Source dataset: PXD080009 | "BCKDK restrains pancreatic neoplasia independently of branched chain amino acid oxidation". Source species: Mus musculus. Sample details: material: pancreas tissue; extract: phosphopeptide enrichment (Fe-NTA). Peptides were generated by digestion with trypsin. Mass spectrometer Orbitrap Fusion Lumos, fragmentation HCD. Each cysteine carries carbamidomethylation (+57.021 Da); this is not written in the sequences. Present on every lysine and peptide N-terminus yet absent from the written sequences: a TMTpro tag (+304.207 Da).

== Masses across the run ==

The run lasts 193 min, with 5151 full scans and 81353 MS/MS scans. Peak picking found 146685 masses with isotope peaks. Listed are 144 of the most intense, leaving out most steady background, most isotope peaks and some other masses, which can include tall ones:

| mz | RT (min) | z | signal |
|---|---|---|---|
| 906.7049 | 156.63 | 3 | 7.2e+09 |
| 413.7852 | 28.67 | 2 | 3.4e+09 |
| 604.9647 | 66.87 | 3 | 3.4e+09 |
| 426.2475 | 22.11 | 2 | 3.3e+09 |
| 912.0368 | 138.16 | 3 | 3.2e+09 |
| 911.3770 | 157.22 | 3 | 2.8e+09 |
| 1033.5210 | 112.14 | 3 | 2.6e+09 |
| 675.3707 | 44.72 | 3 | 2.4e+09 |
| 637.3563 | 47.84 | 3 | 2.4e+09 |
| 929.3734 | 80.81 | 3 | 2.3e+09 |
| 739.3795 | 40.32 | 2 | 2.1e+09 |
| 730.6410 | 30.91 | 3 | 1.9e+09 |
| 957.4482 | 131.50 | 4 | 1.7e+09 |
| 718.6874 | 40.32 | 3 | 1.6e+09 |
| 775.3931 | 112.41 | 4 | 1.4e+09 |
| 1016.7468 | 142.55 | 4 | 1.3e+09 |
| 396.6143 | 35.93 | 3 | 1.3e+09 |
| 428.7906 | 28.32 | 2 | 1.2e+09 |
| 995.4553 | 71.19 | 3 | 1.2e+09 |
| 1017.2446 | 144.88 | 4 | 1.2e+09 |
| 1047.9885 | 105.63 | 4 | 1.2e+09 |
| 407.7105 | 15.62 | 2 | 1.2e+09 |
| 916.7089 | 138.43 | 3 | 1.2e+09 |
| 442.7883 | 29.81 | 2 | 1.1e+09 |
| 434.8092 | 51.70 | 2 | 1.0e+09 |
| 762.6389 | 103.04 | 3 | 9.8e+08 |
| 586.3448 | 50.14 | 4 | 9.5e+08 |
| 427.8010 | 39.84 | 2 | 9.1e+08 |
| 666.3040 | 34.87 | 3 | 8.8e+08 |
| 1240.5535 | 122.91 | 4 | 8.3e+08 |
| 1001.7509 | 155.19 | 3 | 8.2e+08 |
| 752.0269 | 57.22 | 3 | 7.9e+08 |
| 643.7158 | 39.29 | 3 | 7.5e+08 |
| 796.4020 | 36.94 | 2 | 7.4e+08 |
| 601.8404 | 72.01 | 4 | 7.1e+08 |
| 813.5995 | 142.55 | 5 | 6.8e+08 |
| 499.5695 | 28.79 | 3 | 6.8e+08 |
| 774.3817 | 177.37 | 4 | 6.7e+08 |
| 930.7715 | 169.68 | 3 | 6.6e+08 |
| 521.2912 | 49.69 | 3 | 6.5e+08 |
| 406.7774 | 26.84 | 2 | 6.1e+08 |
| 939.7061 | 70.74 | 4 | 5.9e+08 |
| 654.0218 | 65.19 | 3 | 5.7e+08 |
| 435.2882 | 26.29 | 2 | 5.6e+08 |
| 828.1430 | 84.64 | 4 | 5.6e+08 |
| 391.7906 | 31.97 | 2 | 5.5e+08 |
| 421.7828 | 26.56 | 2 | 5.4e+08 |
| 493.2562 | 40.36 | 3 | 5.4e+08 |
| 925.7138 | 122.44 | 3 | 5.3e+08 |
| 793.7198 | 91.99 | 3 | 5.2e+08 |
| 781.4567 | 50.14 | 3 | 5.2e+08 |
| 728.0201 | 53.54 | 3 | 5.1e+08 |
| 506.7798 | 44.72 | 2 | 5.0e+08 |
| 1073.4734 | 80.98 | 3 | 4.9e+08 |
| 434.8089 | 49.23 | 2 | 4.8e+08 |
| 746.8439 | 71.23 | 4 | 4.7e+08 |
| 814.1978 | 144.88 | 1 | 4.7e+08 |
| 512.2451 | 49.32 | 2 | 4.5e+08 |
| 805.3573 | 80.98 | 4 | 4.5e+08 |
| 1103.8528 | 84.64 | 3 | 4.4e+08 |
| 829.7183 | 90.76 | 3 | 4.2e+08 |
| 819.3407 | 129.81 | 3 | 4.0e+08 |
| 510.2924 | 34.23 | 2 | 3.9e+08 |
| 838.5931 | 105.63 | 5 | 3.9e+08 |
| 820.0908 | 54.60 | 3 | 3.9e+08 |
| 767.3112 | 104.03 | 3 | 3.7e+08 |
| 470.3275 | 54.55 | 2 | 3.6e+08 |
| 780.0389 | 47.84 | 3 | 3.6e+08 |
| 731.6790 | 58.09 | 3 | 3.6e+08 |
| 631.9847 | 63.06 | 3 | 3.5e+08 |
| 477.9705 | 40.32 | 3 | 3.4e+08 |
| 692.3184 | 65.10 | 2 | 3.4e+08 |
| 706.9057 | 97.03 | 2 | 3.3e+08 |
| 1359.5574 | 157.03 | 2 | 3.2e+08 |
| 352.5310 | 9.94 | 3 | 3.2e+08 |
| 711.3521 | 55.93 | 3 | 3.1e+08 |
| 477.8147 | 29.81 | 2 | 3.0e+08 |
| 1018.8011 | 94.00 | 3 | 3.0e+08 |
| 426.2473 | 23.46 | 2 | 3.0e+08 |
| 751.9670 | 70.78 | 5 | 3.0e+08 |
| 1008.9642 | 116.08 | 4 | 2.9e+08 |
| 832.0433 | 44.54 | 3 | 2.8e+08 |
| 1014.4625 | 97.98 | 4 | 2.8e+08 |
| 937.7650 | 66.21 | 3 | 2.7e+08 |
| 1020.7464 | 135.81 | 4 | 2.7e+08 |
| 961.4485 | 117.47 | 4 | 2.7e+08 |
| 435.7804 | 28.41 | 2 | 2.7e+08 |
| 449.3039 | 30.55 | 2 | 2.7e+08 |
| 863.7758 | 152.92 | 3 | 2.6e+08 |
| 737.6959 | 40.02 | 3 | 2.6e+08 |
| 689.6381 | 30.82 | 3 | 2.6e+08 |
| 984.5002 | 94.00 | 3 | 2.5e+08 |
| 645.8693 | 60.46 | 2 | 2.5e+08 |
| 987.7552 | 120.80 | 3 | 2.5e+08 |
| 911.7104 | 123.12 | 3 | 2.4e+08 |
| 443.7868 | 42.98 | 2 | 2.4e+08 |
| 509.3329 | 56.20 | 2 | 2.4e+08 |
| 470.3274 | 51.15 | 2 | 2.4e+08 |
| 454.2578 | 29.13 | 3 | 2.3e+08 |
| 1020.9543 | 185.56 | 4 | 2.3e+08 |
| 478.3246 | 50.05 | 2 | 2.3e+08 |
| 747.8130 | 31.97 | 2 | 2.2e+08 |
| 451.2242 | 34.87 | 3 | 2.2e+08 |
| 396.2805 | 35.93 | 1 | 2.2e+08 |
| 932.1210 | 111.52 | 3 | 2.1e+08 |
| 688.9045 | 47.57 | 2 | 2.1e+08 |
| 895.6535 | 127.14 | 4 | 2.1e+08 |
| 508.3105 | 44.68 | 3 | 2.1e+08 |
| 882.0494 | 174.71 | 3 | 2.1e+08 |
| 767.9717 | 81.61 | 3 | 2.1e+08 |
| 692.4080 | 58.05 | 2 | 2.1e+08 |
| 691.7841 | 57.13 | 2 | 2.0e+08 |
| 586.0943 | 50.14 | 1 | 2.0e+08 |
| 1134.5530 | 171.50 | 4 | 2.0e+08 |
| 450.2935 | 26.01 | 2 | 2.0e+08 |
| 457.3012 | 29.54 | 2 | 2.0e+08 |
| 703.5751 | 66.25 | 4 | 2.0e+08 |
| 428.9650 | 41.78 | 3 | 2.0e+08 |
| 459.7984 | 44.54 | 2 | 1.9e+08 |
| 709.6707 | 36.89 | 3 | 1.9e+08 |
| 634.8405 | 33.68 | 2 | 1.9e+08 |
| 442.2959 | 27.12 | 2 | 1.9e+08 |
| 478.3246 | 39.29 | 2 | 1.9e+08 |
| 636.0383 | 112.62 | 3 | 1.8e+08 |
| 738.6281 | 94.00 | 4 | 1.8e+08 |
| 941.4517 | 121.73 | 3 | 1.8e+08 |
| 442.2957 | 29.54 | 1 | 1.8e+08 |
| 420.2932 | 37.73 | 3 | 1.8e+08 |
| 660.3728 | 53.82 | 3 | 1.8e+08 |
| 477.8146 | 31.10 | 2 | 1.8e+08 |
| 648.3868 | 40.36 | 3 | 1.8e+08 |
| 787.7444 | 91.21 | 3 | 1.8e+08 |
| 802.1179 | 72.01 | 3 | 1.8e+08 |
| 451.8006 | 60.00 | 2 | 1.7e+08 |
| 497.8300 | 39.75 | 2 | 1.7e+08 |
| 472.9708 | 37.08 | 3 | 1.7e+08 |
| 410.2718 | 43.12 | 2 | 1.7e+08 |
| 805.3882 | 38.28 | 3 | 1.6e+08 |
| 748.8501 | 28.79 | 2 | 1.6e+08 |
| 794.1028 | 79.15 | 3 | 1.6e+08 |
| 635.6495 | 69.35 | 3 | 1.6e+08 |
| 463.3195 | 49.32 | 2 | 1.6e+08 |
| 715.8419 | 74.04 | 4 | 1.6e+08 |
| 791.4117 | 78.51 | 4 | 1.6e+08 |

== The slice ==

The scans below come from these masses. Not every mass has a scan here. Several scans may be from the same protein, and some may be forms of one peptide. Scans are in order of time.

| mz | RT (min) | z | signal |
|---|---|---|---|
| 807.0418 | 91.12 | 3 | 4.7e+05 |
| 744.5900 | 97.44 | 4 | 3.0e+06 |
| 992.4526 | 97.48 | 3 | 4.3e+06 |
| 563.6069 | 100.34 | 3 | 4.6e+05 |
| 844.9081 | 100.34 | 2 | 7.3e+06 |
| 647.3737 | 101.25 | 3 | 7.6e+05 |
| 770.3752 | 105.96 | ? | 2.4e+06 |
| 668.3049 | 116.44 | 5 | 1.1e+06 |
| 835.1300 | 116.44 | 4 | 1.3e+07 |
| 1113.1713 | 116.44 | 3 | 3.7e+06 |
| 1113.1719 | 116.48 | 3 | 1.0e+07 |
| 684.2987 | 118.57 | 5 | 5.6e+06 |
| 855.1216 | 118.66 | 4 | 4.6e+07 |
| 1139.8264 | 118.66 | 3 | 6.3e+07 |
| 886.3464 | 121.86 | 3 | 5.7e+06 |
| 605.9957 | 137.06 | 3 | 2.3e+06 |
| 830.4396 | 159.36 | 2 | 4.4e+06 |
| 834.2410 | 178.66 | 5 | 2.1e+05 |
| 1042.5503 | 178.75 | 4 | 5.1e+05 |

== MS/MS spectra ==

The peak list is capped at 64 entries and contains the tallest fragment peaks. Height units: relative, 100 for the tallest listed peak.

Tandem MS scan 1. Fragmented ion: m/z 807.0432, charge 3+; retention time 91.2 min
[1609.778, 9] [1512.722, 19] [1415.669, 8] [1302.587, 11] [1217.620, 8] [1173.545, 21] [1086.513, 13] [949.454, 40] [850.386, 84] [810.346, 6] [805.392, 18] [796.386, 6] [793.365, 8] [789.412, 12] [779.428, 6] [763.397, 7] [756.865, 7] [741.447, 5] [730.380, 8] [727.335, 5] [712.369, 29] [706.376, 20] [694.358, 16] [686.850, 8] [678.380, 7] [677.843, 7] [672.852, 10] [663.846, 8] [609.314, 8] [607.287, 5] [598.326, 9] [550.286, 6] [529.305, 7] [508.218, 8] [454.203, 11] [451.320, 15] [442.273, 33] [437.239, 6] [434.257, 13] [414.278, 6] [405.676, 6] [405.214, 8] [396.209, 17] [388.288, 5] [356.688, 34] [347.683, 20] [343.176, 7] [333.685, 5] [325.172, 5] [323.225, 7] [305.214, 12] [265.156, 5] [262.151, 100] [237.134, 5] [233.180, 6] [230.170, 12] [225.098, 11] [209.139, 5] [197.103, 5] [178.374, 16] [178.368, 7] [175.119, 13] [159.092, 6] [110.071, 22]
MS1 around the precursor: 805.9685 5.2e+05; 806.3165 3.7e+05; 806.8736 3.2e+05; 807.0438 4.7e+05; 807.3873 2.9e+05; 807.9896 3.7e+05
Assigned peaks: imm. H at 110.071; imm. W at 159.092; y1 at 175.119; int(SH-CO) at 197.103; int(HV-CO) at 209.139; int(SH) at 225.098; int(HV) at 237.134; y2 at 262.151; b2++ at 265.156; intact tag at 305.214; int(VGW) at 343.176; b4-H3PO4++ at 356.688; b5-H3PO4++ at 405.214; b4++ at 405.676; a1 at 414.278; int(PPLE) at 437.239; b1 at 442.273; b5++ at 454.203; y4 at 508.218; b2 at 529.305; b3-H3PO4 at 598.326; y5 at 607.287; b10-H3PO4++ at 686.850; b4-H3PO4 at 712.369; y13++ at 756.865; y6 at 793.365; y14-H2O++ at 796.386; y14++ at 805.392; b4 at 810.346; y7 at 850.386; y8 at 949.454; y9 at 1086.513; y10 at 1173.545; y11 at 1302.587; y12 at 1415.669; y13 at 1512.722; y14 at 1609.778
Best hit: HSS(+79.97)NPPLESHVGWVMDSR, 95%
Protein: La-related protein 1 (Larp1, Q6ZQ58)

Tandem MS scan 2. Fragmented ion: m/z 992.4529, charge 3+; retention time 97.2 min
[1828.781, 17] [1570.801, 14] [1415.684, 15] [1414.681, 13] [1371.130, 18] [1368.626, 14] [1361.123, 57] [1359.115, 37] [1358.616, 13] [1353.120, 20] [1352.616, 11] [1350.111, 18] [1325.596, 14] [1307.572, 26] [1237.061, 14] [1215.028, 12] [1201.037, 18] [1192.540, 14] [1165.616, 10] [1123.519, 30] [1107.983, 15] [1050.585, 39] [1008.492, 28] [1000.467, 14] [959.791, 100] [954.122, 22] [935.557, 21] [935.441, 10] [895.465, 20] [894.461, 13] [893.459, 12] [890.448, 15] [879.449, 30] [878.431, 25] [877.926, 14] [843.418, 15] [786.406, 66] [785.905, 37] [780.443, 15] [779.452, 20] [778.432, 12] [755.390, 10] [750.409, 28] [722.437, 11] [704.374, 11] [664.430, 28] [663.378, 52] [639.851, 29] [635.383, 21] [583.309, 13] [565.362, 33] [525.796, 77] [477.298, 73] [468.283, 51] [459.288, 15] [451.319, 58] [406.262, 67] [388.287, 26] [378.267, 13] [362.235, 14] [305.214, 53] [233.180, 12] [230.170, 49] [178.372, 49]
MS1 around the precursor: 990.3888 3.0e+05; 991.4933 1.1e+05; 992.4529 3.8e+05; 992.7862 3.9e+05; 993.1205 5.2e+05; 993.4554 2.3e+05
Assigned peaks: intact tag at 305.214; a1 at 378.267; b1 at 406.262; y1 at 451.319; b2-H2O at 459.288; y5++ at 468.283; b2 at 477.298; y6++ at 525.796; y2 at 565.362; y7++ at 583.309; a3 at 635.383; y8++ at 639.851; b3 at 663.378; y3 at 664.430; y9++ at 704.374; b4 at 750.409; y4 at 779.452; y10++ at 785.905; y10++ iso1 at 786.406; y11++ at 843.418; y12-H3PO4++ at 877.926; y12-H3PO4++ iso1 at 878.431; b5 at 879.449; y13-H3PO4++ at 935.441; y5 at 935.557; p-H3PO4+++ at 959.791; b6 at 1008.492; y6 at 1050.585; b7 at 1123.519; y7 at 1165.616; b8-H3PO4 at 1192.540; y17-H3PO4++ at 1201.037; b9-H3PO4 at 1307.572; y10 at 1570.801
Best hit: TAWSEEDS(+79.97)DYEIDDRDVNK, 99%
Protein: La-related protein 1 (Larp1, Q6ZQ58)

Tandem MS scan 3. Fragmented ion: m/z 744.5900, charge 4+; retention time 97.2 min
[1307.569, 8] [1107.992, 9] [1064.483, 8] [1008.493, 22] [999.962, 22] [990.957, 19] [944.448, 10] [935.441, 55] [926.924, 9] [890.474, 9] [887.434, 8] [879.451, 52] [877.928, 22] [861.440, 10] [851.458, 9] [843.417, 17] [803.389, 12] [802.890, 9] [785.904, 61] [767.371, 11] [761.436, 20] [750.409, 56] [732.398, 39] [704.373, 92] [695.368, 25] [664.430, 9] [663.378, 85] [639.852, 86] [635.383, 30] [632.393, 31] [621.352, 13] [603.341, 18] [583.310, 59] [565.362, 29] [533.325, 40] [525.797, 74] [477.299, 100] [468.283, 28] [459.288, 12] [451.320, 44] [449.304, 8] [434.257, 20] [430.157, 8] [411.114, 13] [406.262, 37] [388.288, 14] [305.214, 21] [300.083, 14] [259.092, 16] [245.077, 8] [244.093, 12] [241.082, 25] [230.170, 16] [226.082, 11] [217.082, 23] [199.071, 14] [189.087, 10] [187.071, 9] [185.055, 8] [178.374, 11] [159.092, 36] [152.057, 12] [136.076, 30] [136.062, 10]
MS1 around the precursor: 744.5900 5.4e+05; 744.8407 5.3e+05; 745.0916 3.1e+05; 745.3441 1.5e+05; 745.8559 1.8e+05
The same neutral mass as scan 2, in a different charge state and at about the same time. Recurring here: that scan's y3, y5++, y6++, y7++, y8++, y9++, y10++ and y11++.
Assigned peaks: imm. Y at 136.076; imm. W at 159.092; int(SE-CO) at 189.087; int(SE-H2O) at 199.071; int(SE) at 217.082; int(EE-H2O) at 241.082; int(ED) at 245.077; int(EE) at 259.092; intact tag at 305.214; b1 at 406.262; a2 at 449.304; y1 at 451.320; b2-H2O at 459.288; y5++ at 468.283; b2 at 477.299; y6++ at 525.797; y2 at 565.362; y7++ at 583.310; a3 at 635.383; y8++ at 639.852; b3 at 663.378; y3 at 664.430; y9-H2O++ at 695.368; y9++ at 704.373; b4-H2O at 732.398; b4 at 750.409; y10++ at 785.904; y11++ at 843.417; a5 at 851.458; b5-H2O at 861.440; y12-H3PO4++ at 877.928; b5 at 879.451; y12++ at 926.924; y13-H3PO4++ at 935.441; y14-H3PO4++ at 999.962; b6 at 1008.493; y15-H3PO4++ at 1064.483; y16-H3PO4++ at 1107.992; b9-H3PO4 at 1307.569
Best hit: TAWSEEDS(+79.97)DYEIDDRDVNK, 99%
Protein: La-related protein 1 (Larp1, Q6ZQ58)

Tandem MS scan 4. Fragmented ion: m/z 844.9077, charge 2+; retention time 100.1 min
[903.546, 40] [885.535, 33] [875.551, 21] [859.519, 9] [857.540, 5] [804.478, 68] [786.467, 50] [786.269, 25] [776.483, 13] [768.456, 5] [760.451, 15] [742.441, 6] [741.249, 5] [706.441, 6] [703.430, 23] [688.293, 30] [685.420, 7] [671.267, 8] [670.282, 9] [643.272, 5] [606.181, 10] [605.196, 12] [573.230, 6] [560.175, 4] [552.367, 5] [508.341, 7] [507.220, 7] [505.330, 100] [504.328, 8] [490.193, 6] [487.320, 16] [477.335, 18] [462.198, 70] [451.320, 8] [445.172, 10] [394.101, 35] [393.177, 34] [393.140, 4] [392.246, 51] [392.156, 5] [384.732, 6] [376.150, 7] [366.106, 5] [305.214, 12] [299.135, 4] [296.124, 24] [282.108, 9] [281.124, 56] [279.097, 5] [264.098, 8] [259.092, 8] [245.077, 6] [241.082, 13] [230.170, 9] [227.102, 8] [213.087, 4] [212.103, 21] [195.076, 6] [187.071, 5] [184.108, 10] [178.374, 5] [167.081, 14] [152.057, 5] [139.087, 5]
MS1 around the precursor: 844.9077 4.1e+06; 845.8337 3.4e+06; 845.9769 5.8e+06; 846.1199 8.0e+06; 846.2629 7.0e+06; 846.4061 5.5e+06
Assigned peaks: int(PN-CO) at 184.108; int(PN) at 212.103; int(PE) at 227.102; y2-NH3 at 279.097; y2 at 296.124; intact tag at 305.214; y3-NH3 at 376.150; b1 at 392.246; y3 at 393.177; int(PES(+79.97)) at 394.101; y4-H3PO4 at 462.198; a2 at 477.335; b2-H2O at 487.320; b2 at 505.330; y4 at 560.175; int(PES(+79.97)PN) at 605.196; b4-H2O at 685.420; y6-H3PO4 at 688.293; b4 at 703.430; a5 at 776.483; y6 at 786.269; b5-H2O at 786.467; b5 at 804.478; a6 at 875.551; b6-H2O at 885.535; b6 at 903.546
Best hit: SLPTTVPES(+79.97)PNY, 99%
Protein: La-related protein 1 (Larp1, Q6ZQ58)

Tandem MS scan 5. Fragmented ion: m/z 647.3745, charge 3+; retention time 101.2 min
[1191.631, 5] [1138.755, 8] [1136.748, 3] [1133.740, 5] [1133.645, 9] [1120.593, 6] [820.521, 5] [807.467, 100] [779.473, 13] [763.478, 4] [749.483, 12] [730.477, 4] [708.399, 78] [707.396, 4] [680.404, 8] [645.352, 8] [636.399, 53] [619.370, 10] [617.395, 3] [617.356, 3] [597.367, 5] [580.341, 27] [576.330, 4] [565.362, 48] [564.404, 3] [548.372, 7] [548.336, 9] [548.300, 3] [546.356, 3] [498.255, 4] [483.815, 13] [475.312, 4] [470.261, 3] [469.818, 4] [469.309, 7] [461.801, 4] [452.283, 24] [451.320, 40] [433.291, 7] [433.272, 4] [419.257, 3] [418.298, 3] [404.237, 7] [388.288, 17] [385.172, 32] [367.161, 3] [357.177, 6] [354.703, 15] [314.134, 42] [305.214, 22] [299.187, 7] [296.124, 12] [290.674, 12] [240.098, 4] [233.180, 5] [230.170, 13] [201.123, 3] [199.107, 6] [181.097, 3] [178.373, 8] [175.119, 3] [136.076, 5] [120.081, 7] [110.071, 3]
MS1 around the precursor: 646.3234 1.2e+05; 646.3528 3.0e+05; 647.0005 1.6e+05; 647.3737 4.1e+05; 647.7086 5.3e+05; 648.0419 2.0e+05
Assigned peaks: imm. F at 120.081; int(PT-H2O) at 181.097; int(PT) at 199.107; int(PTD-H2O) at 296.124; intact tag at 305.214; int(PTD) at 314.134; int(PTDA) at 385.172; y1 at 451.320; b1 at 452.283; int(PTDAL) at 498.255; y2-NH3 at 548.336; y2 at 565.362; b2 at 580.341; y3-NH3 at 619.370; y3 at 636.399; a3 at 680.404; b3 at 708.399; y4 at 749.483; a4 at 779.473; b4 at 807.467; y5 at 820.521; b7 at 1120.593; y8 at 1133.645; b8 at 1191.631
Best hit: FQQVPTDALANK, 99%
Protein: La-related protein 1 (Larp1, Q6ZQ58)

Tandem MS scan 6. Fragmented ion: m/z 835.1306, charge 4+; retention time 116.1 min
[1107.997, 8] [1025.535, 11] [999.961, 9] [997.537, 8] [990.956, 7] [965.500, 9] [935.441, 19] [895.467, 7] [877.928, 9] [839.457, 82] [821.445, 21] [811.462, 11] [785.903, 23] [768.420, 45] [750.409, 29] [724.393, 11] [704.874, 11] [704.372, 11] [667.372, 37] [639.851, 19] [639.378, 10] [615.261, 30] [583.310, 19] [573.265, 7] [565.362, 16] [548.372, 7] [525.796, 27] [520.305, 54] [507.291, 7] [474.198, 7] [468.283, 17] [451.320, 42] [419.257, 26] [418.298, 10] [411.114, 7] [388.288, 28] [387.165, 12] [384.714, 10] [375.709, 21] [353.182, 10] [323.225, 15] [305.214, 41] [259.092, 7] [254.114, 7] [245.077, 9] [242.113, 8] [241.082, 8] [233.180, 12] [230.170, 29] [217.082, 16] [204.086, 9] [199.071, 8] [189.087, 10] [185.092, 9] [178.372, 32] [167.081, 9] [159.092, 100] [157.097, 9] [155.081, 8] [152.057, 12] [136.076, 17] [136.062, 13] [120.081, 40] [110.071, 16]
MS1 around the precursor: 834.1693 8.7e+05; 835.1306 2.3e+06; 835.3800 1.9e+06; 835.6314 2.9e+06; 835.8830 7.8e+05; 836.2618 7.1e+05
Relative to scan 2, the neutral mass is about 362.16 Da heavier. Recurring here: scan 2's y1, y2, y5++, y6++, y7++, y8++, y9++ and y10++. Moved by the same mass: that scan's b1 to 768.420 (b4 here), b2 to 839.457 (b5 here), b3 to 1025.535 (b6 here).
Assigned peaks: imm. F at 120.081; imm. Y at 136.076; imm. W at 159.092; int(SE-CO) at 189.087; int(SE-H2O) at 199.071; int(SE) at 217.082; int(EE-H2O) at 241.082; int(ED) at 245.077; int(EE) at 259.092; intact tag at 305.214; b1 at 419.257; y1 at 451.320; y5++ at 468.283; int(AWSE) at 474.198; b2 at 520.305; y6++ at 525.796; y2 at 565.362; y7++ at 583.310; a3 at 639.378; y8++ at 639.851; b3 at 667.372; y9++ at 704.372; y9++ iso1 at 704.874; b4-H2O at 750.409; b4 at 768.420; y10++ at 785.903; a5 at 811.462; b5-H2O at 821.445; b5 at 839.457; y12-H3PO4++ at 877.928; y13-H3PO4++ at 935.441; a6 at 997.537; y14-H3PO4++ at 999.961; b6 at 1025.535; y16-H3PO4++ at 1107.997
Best hit: NTFTAWSEEDS(+79.97)DYEIDDRDVNK, 99%
Protein: La-related protein 1 (Larp1, Q6ZQ58)

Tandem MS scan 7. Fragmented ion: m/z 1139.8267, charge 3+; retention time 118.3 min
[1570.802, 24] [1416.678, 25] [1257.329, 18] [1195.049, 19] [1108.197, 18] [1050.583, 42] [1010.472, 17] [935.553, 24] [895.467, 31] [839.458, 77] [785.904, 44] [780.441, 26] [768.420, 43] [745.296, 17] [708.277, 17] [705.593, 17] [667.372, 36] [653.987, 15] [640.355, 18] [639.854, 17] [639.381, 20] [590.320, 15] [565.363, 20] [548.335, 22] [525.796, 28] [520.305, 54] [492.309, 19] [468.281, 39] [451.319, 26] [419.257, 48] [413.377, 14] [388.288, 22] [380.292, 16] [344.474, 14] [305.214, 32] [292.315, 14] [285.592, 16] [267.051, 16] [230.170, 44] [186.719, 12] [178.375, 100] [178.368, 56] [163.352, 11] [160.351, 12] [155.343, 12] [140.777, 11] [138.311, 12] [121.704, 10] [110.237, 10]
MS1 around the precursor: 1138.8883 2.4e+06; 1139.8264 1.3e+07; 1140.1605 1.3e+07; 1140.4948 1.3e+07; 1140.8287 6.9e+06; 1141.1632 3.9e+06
Compared with scan 6, this peptide measures about 79.96 Da heavier. The peaks in common include scan 6's b4, b5, y1, y2, y5++, y6++, y8++ and y10++.
Assigned peaks: intact tag at 305.214; b1 at 419.257; y1 at 451.319; y5++ at 468.281; a2 at 492.309; b2 at 520.305; y6++ at 525.796; y2-NH3 at 548.335; y2 at 565.363; a3 at 639.381; y8++ at 639.854; y8++ iso1 at 640.355; b3 at 667.372; b4 at 768.420; y10++ at 785.904; b5 at 839.458; y5 at 935.553; y6 at 1050.583; y10 at 1570.802
Best hit: NTFTAWS(+79.97)EEDS(+79.97)DYEIDDRDVNK, 98%
Protein: La-related protein 1 (Larp1, Q6ZQ58)

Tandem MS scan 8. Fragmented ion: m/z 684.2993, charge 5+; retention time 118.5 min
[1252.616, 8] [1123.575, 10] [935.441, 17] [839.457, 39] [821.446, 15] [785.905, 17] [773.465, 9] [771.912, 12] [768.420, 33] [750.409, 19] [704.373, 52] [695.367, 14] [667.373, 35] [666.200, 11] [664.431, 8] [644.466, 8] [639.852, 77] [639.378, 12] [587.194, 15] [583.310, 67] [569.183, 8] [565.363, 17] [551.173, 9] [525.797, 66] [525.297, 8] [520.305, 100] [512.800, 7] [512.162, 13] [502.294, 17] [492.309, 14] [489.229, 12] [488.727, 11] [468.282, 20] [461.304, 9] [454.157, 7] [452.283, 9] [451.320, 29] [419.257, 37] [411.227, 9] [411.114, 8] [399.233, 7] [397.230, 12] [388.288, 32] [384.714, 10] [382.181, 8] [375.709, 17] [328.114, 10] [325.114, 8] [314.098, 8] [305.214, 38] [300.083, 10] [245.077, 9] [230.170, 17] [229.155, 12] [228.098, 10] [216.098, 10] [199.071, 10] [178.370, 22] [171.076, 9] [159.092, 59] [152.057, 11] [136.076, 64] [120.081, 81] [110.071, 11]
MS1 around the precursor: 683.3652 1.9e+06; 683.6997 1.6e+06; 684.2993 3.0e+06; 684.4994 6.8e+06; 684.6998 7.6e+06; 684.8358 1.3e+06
Same neutral mass as scan 7, at another charge and at about the same time. Recurring here: that scan's b4, b5, y1, y2, y5++, y6++, y8++ and y10++.
Assigned peaks: imm. F at 120.081; imm. Y at 136.076; imm. W at 159.092; int(ED) at 245.077; intact tag at 305.214; b1 at 419.257; y1 at 451.320; y5++ at 468.282; a2 at 492.309; b2-H2O at 502.294; b2 at 520.305; y6++ at 525.797; y2 at 565.363; y7++ at 583.310; a3 at 639.378; y8++ at 639.852; y3 at 664.431; b3 at 667.373; y9-H2O++ at 695.367; y9++ at 704.373; b4-H2O at 750.409; b4 at 768.420; y10++ at 785.905; b5-H2O at 821.446; b5 at 839.457; y13-H3PO4++ at 935.441
Best hit: NTFTAWS(+79.97)EEDS(+79.97)DYEIDDRDVNK, 99%
Protein: La-related protein 1 (Larp1, Q6ZQ58)

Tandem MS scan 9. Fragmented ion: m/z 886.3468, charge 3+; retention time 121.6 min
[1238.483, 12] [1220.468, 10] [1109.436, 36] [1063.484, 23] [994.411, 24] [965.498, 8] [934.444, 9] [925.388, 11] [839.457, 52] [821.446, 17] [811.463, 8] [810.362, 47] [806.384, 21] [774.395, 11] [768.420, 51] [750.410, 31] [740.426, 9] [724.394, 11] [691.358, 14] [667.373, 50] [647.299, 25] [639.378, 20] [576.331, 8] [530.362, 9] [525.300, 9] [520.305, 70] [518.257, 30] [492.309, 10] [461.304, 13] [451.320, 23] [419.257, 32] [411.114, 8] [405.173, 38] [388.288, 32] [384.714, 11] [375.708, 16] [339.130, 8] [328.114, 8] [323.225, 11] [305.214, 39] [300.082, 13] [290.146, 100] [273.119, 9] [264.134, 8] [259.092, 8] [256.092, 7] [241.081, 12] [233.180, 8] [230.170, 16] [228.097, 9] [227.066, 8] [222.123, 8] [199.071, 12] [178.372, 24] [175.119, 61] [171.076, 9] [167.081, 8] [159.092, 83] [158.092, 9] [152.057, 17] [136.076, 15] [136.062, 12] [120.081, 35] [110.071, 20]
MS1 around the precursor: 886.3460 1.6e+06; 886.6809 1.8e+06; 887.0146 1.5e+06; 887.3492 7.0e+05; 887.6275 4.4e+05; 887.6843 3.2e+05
Compared with scan 6, the neutral mass is about 680.47 Da lighter. The peaks in common include that scan's b1, b2, b3, b4 and b5.
Assigned peaks: imm. F at 120.081; imm. Y at 136.076; y1-NH3 at 158.092; imm. W at 159.092; y1 at 175.119; int(EE-H2O) at 241.081; int(EE) at 259.092; y2-NH3 at 273.119; y2 at 290.146; intact tag at 305.214; y3 at 405.173; b1 at 419.257; a2 at 492.309; y4 at 518.257; b2 at 520.305; a3 at 639.378; y5 at 647.299; b3 at 667.373; a4 at 740.426; b4-H2O at 750.410; b4 at 768.420; y6 at 810.362; a5 at 811.463; b5-H2O at 821.446; b5 at 839.457; y7 at 925.388; y8-H3PO4 at 994.411; y9-H3PO4 at 1109.436; y10-H3PO4 at 1238.483
Best hit: NTFTAWS(+79.97)EEDS(+79.97)DYEIDDR, 99%
Protein: La-related protein 1 (Larp1, Q6ZQ58)

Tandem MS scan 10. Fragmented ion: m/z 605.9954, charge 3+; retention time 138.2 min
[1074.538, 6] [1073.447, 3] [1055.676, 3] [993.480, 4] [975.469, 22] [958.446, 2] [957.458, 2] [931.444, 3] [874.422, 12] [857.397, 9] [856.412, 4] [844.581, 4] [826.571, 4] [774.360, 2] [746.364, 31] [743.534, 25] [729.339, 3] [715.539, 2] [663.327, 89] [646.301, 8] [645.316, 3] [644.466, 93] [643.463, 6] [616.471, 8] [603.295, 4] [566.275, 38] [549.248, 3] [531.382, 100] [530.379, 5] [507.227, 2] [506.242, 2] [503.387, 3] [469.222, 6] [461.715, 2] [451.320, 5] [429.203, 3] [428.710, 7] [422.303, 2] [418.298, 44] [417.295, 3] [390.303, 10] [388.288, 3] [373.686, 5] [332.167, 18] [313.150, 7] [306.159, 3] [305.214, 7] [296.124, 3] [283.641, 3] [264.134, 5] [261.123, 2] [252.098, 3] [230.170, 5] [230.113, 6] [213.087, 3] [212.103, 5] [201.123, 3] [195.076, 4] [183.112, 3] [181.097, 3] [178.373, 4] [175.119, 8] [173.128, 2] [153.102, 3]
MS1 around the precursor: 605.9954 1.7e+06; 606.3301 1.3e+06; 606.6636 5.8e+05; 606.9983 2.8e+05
Assigned peaks: int(VT-CO) at 173.128; y1 at 175.119; int(VT-H2O) at 183.112; int(VT) at 201.123; int(TQ-H2O) at 212.103; int(TQ) at 230.113; int(PY) at 261.123; y4++ at 283.641; intact tag at 305.214; y2 at 306.159; y5++ at 332.167; y6-H3PO4++ at 373.686; a1 at 390.303; b1 at 418.298; y10+++ at 429.203; y3 at 469.222; a2 at 503.387; b2 at 531.382; y4-NH3 at 549.248; y4 at 566.275; a3 at 616.471; b3 at 644.466; y5-NH3 at 646.301; y5 at 663.327; a4 at 715.539; b4 at 743.534; y6-H3PO4 at 746.364; b5-H2O at 826.571; b5 at 844.581; y7-H3PO4 at 874.422; y8-H3PO4 at 975.469; b7-H3PO4 at 1055.676; y8 at 1073.447; y9-H3PO4 at 1074.538
Best hit: ILIVTQT(+79.97)PPYMR, 99%
Protein: La-related protein 1 (Larp1, Q6ZQ58)

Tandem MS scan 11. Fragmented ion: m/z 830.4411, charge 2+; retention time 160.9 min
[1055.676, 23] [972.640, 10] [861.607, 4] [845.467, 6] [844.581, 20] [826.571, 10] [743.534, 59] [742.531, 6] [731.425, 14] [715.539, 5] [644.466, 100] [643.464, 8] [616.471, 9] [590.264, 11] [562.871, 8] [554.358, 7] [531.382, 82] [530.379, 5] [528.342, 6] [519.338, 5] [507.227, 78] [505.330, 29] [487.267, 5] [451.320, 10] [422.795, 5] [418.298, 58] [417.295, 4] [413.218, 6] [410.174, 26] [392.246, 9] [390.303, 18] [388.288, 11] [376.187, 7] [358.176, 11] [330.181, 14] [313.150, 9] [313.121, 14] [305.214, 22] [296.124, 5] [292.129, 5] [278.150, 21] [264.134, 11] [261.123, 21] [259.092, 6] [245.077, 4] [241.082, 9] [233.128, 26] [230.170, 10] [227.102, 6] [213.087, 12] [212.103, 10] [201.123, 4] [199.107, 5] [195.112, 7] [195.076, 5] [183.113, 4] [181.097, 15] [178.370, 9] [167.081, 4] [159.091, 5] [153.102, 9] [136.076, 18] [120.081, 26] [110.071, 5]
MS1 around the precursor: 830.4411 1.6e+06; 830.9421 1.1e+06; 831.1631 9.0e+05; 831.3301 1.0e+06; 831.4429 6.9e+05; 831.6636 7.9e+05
Compared with scan 10, this peptide measures about 156.10 Da lighter. The peaks in common include scan 10's b1, b2, b3, b4 and b5. Moved by the same mass: that scan's y3 to 313.121 (y2 here), y4 to 410.174 (y3 here), y5 to 507.227 (y4 here).
Assigned peaks: imm. Y at 136.076; int(VT-H2O) at 183.113; int(PP) at 195.112; int(VT) at 201.123; int(PY-CO) at 233.128; int(PY) at 261.123; intact tag at 305.214; y2 at 313.121; int(PPY) at 358.176; a1 at 390.303; y3 at 410.174; b1 at 418.298; y4 at 507.227; b2 at 531.382; y5-H3PO4 at 590.264; a3 at 616.471; b3 at 644.466; a4 at 715.539; b4 at 743.534; b5-H2O at 826.571; b5 at 844.581; b6 at 972.640; b7-H3PO4 at 1055.676
Best hit: ILIVTQT(+79.97)PPYM, 99%
Protein: La-related protein 1 (Larp1, Q6ZQ58)

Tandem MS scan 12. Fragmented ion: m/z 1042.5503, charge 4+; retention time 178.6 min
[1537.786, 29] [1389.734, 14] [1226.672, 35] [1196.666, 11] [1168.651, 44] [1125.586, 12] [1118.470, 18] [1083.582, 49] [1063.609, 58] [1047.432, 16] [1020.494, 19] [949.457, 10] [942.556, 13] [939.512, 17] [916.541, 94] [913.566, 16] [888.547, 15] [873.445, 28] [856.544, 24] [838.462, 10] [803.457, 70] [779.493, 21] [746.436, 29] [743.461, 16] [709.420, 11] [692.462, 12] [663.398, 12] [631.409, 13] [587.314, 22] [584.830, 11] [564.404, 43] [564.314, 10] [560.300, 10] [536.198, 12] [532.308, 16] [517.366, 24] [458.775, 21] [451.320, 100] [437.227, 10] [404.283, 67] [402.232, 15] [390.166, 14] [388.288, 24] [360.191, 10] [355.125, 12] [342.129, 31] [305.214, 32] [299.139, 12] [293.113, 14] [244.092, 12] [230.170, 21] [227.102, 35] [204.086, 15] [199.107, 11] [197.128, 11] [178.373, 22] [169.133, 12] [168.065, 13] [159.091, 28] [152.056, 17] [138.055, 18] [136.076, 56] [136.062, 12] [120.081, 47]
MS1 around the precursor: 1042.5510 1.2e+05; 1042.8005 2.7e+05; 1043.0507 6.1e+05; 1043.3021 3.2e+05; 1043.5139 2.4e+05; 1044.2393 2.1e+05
Assigned peaks: imm. F at 120.081; imm. Y at 136.076; imm. W at 159.091; int(EP-CO) at 199.107; int(EP) at 227.102; int(QD) at 244.092; int(YE) at 293.113; intact tag at 305.214; int(PEY) at 390.166; b1 at 404.283; y1 at 451.320; b2 at 517.366; int(YEQD) at 536.198; y2 at 564.404; y7++ at 584.830; b3 at 631.409; int(TEK) at 663.398; y3 at 692.462; int(EKF) at 709.420; b4 at 746.436; y4 at 779.493; b5 at 803.457; int(EKFE) at 838.462; a6 at 888.547; b6 at 916.541; y5 at 942.556; b7 at 1063.609; y7 at 1168.651; b8 at 1226.672; b9 at 1389.734
Best hit: VINDGLFYYEQDLWTEKFEPEYSQIK, 99%
Protein: La-related protein 1 (Larp1, Q6ZQ58)

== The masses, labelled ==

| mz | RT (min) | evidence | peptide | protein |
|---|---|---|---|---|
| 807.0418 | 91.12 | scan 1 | HSS(+79.97)NPPLESHVGWVMDSR | Larp1 |
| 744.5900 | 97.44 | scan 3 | TAWSEEDS(+79.97)DYEIDDRDVNK | Larp1 |
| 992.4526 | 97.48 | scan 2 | TAWSEEDS(+79.97)DYEIDDRDVNK | Larp1 |
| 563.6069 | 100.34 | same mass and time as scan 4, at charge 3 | SLPTTVPES(+79.97)PNY | Larp1 |
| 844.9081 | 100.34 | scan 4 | SLPTTVPES(+79.97)PNY | Larp1 |
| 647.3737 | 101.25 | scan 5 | FQQVPTDALANK | Larp1 |
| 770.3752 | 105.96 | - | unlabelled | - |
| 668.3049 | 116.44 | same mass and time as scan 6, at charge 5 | NTFTAWSEEDS(+79.97)DYEIDDRDVNK | Larp1 |
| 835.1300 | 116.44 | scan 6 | NTFTAWSEEDS(+79.97)DYEIDDRDVNK | Larp1 |
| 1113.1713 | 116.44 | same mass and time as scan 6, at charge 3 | NTFTAWSEEDS(+79.97)DYEIDDRDVNK | Larp1 |
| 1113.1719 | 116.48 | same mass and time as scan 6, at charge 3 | NTFTAWSEEDS(+79.97)DYEIDDRDVNK | Larp1 |
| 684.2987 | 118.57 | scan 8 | NTFTAWS(+79.97)EEDS(+79.97)DYEIDDRDVNK | Larp1 |
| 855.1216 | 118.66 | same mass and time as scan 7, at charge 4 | NTFTAWS(+79.97)EEDS(+79.97)DYEIDDRDVNK | Larp1 |
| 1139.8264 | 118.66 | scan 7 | NTFTAWS(+79.97)EEDS(+79.97)DYEIDDRDVNK | Larp1 |
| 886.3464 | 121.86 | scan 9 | NTFTAWS(+79.97)EEDS(+79.97)DYEIDDR | Larp1 |
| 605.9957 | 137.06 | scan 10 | ILIVTQT(+79.97)PPYMR | Larp1 |
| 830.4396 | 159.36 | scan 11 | ILIVTQT(+79.97)PPYM | Larp1 |
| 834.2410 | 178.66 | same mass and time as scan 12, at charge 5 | VINDGLFYYEQDLWTEKFEPEYSQIK | Larp1 |
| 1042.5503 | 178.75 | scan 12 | VINDGLFYYEQDLWTEKFEPEYSQIK | Larp1 |

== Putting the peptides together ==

- Scans 1, 2, 3, 4, 5, 6, 7, 8, 9, 10, 11 and 12: 9 peptides of La-related protein 1 (Larp1, Q6ZQ58). These scans cover residues 598-631, 655-680, 719-730, 743-754 and 799-816 of its 1072 residues.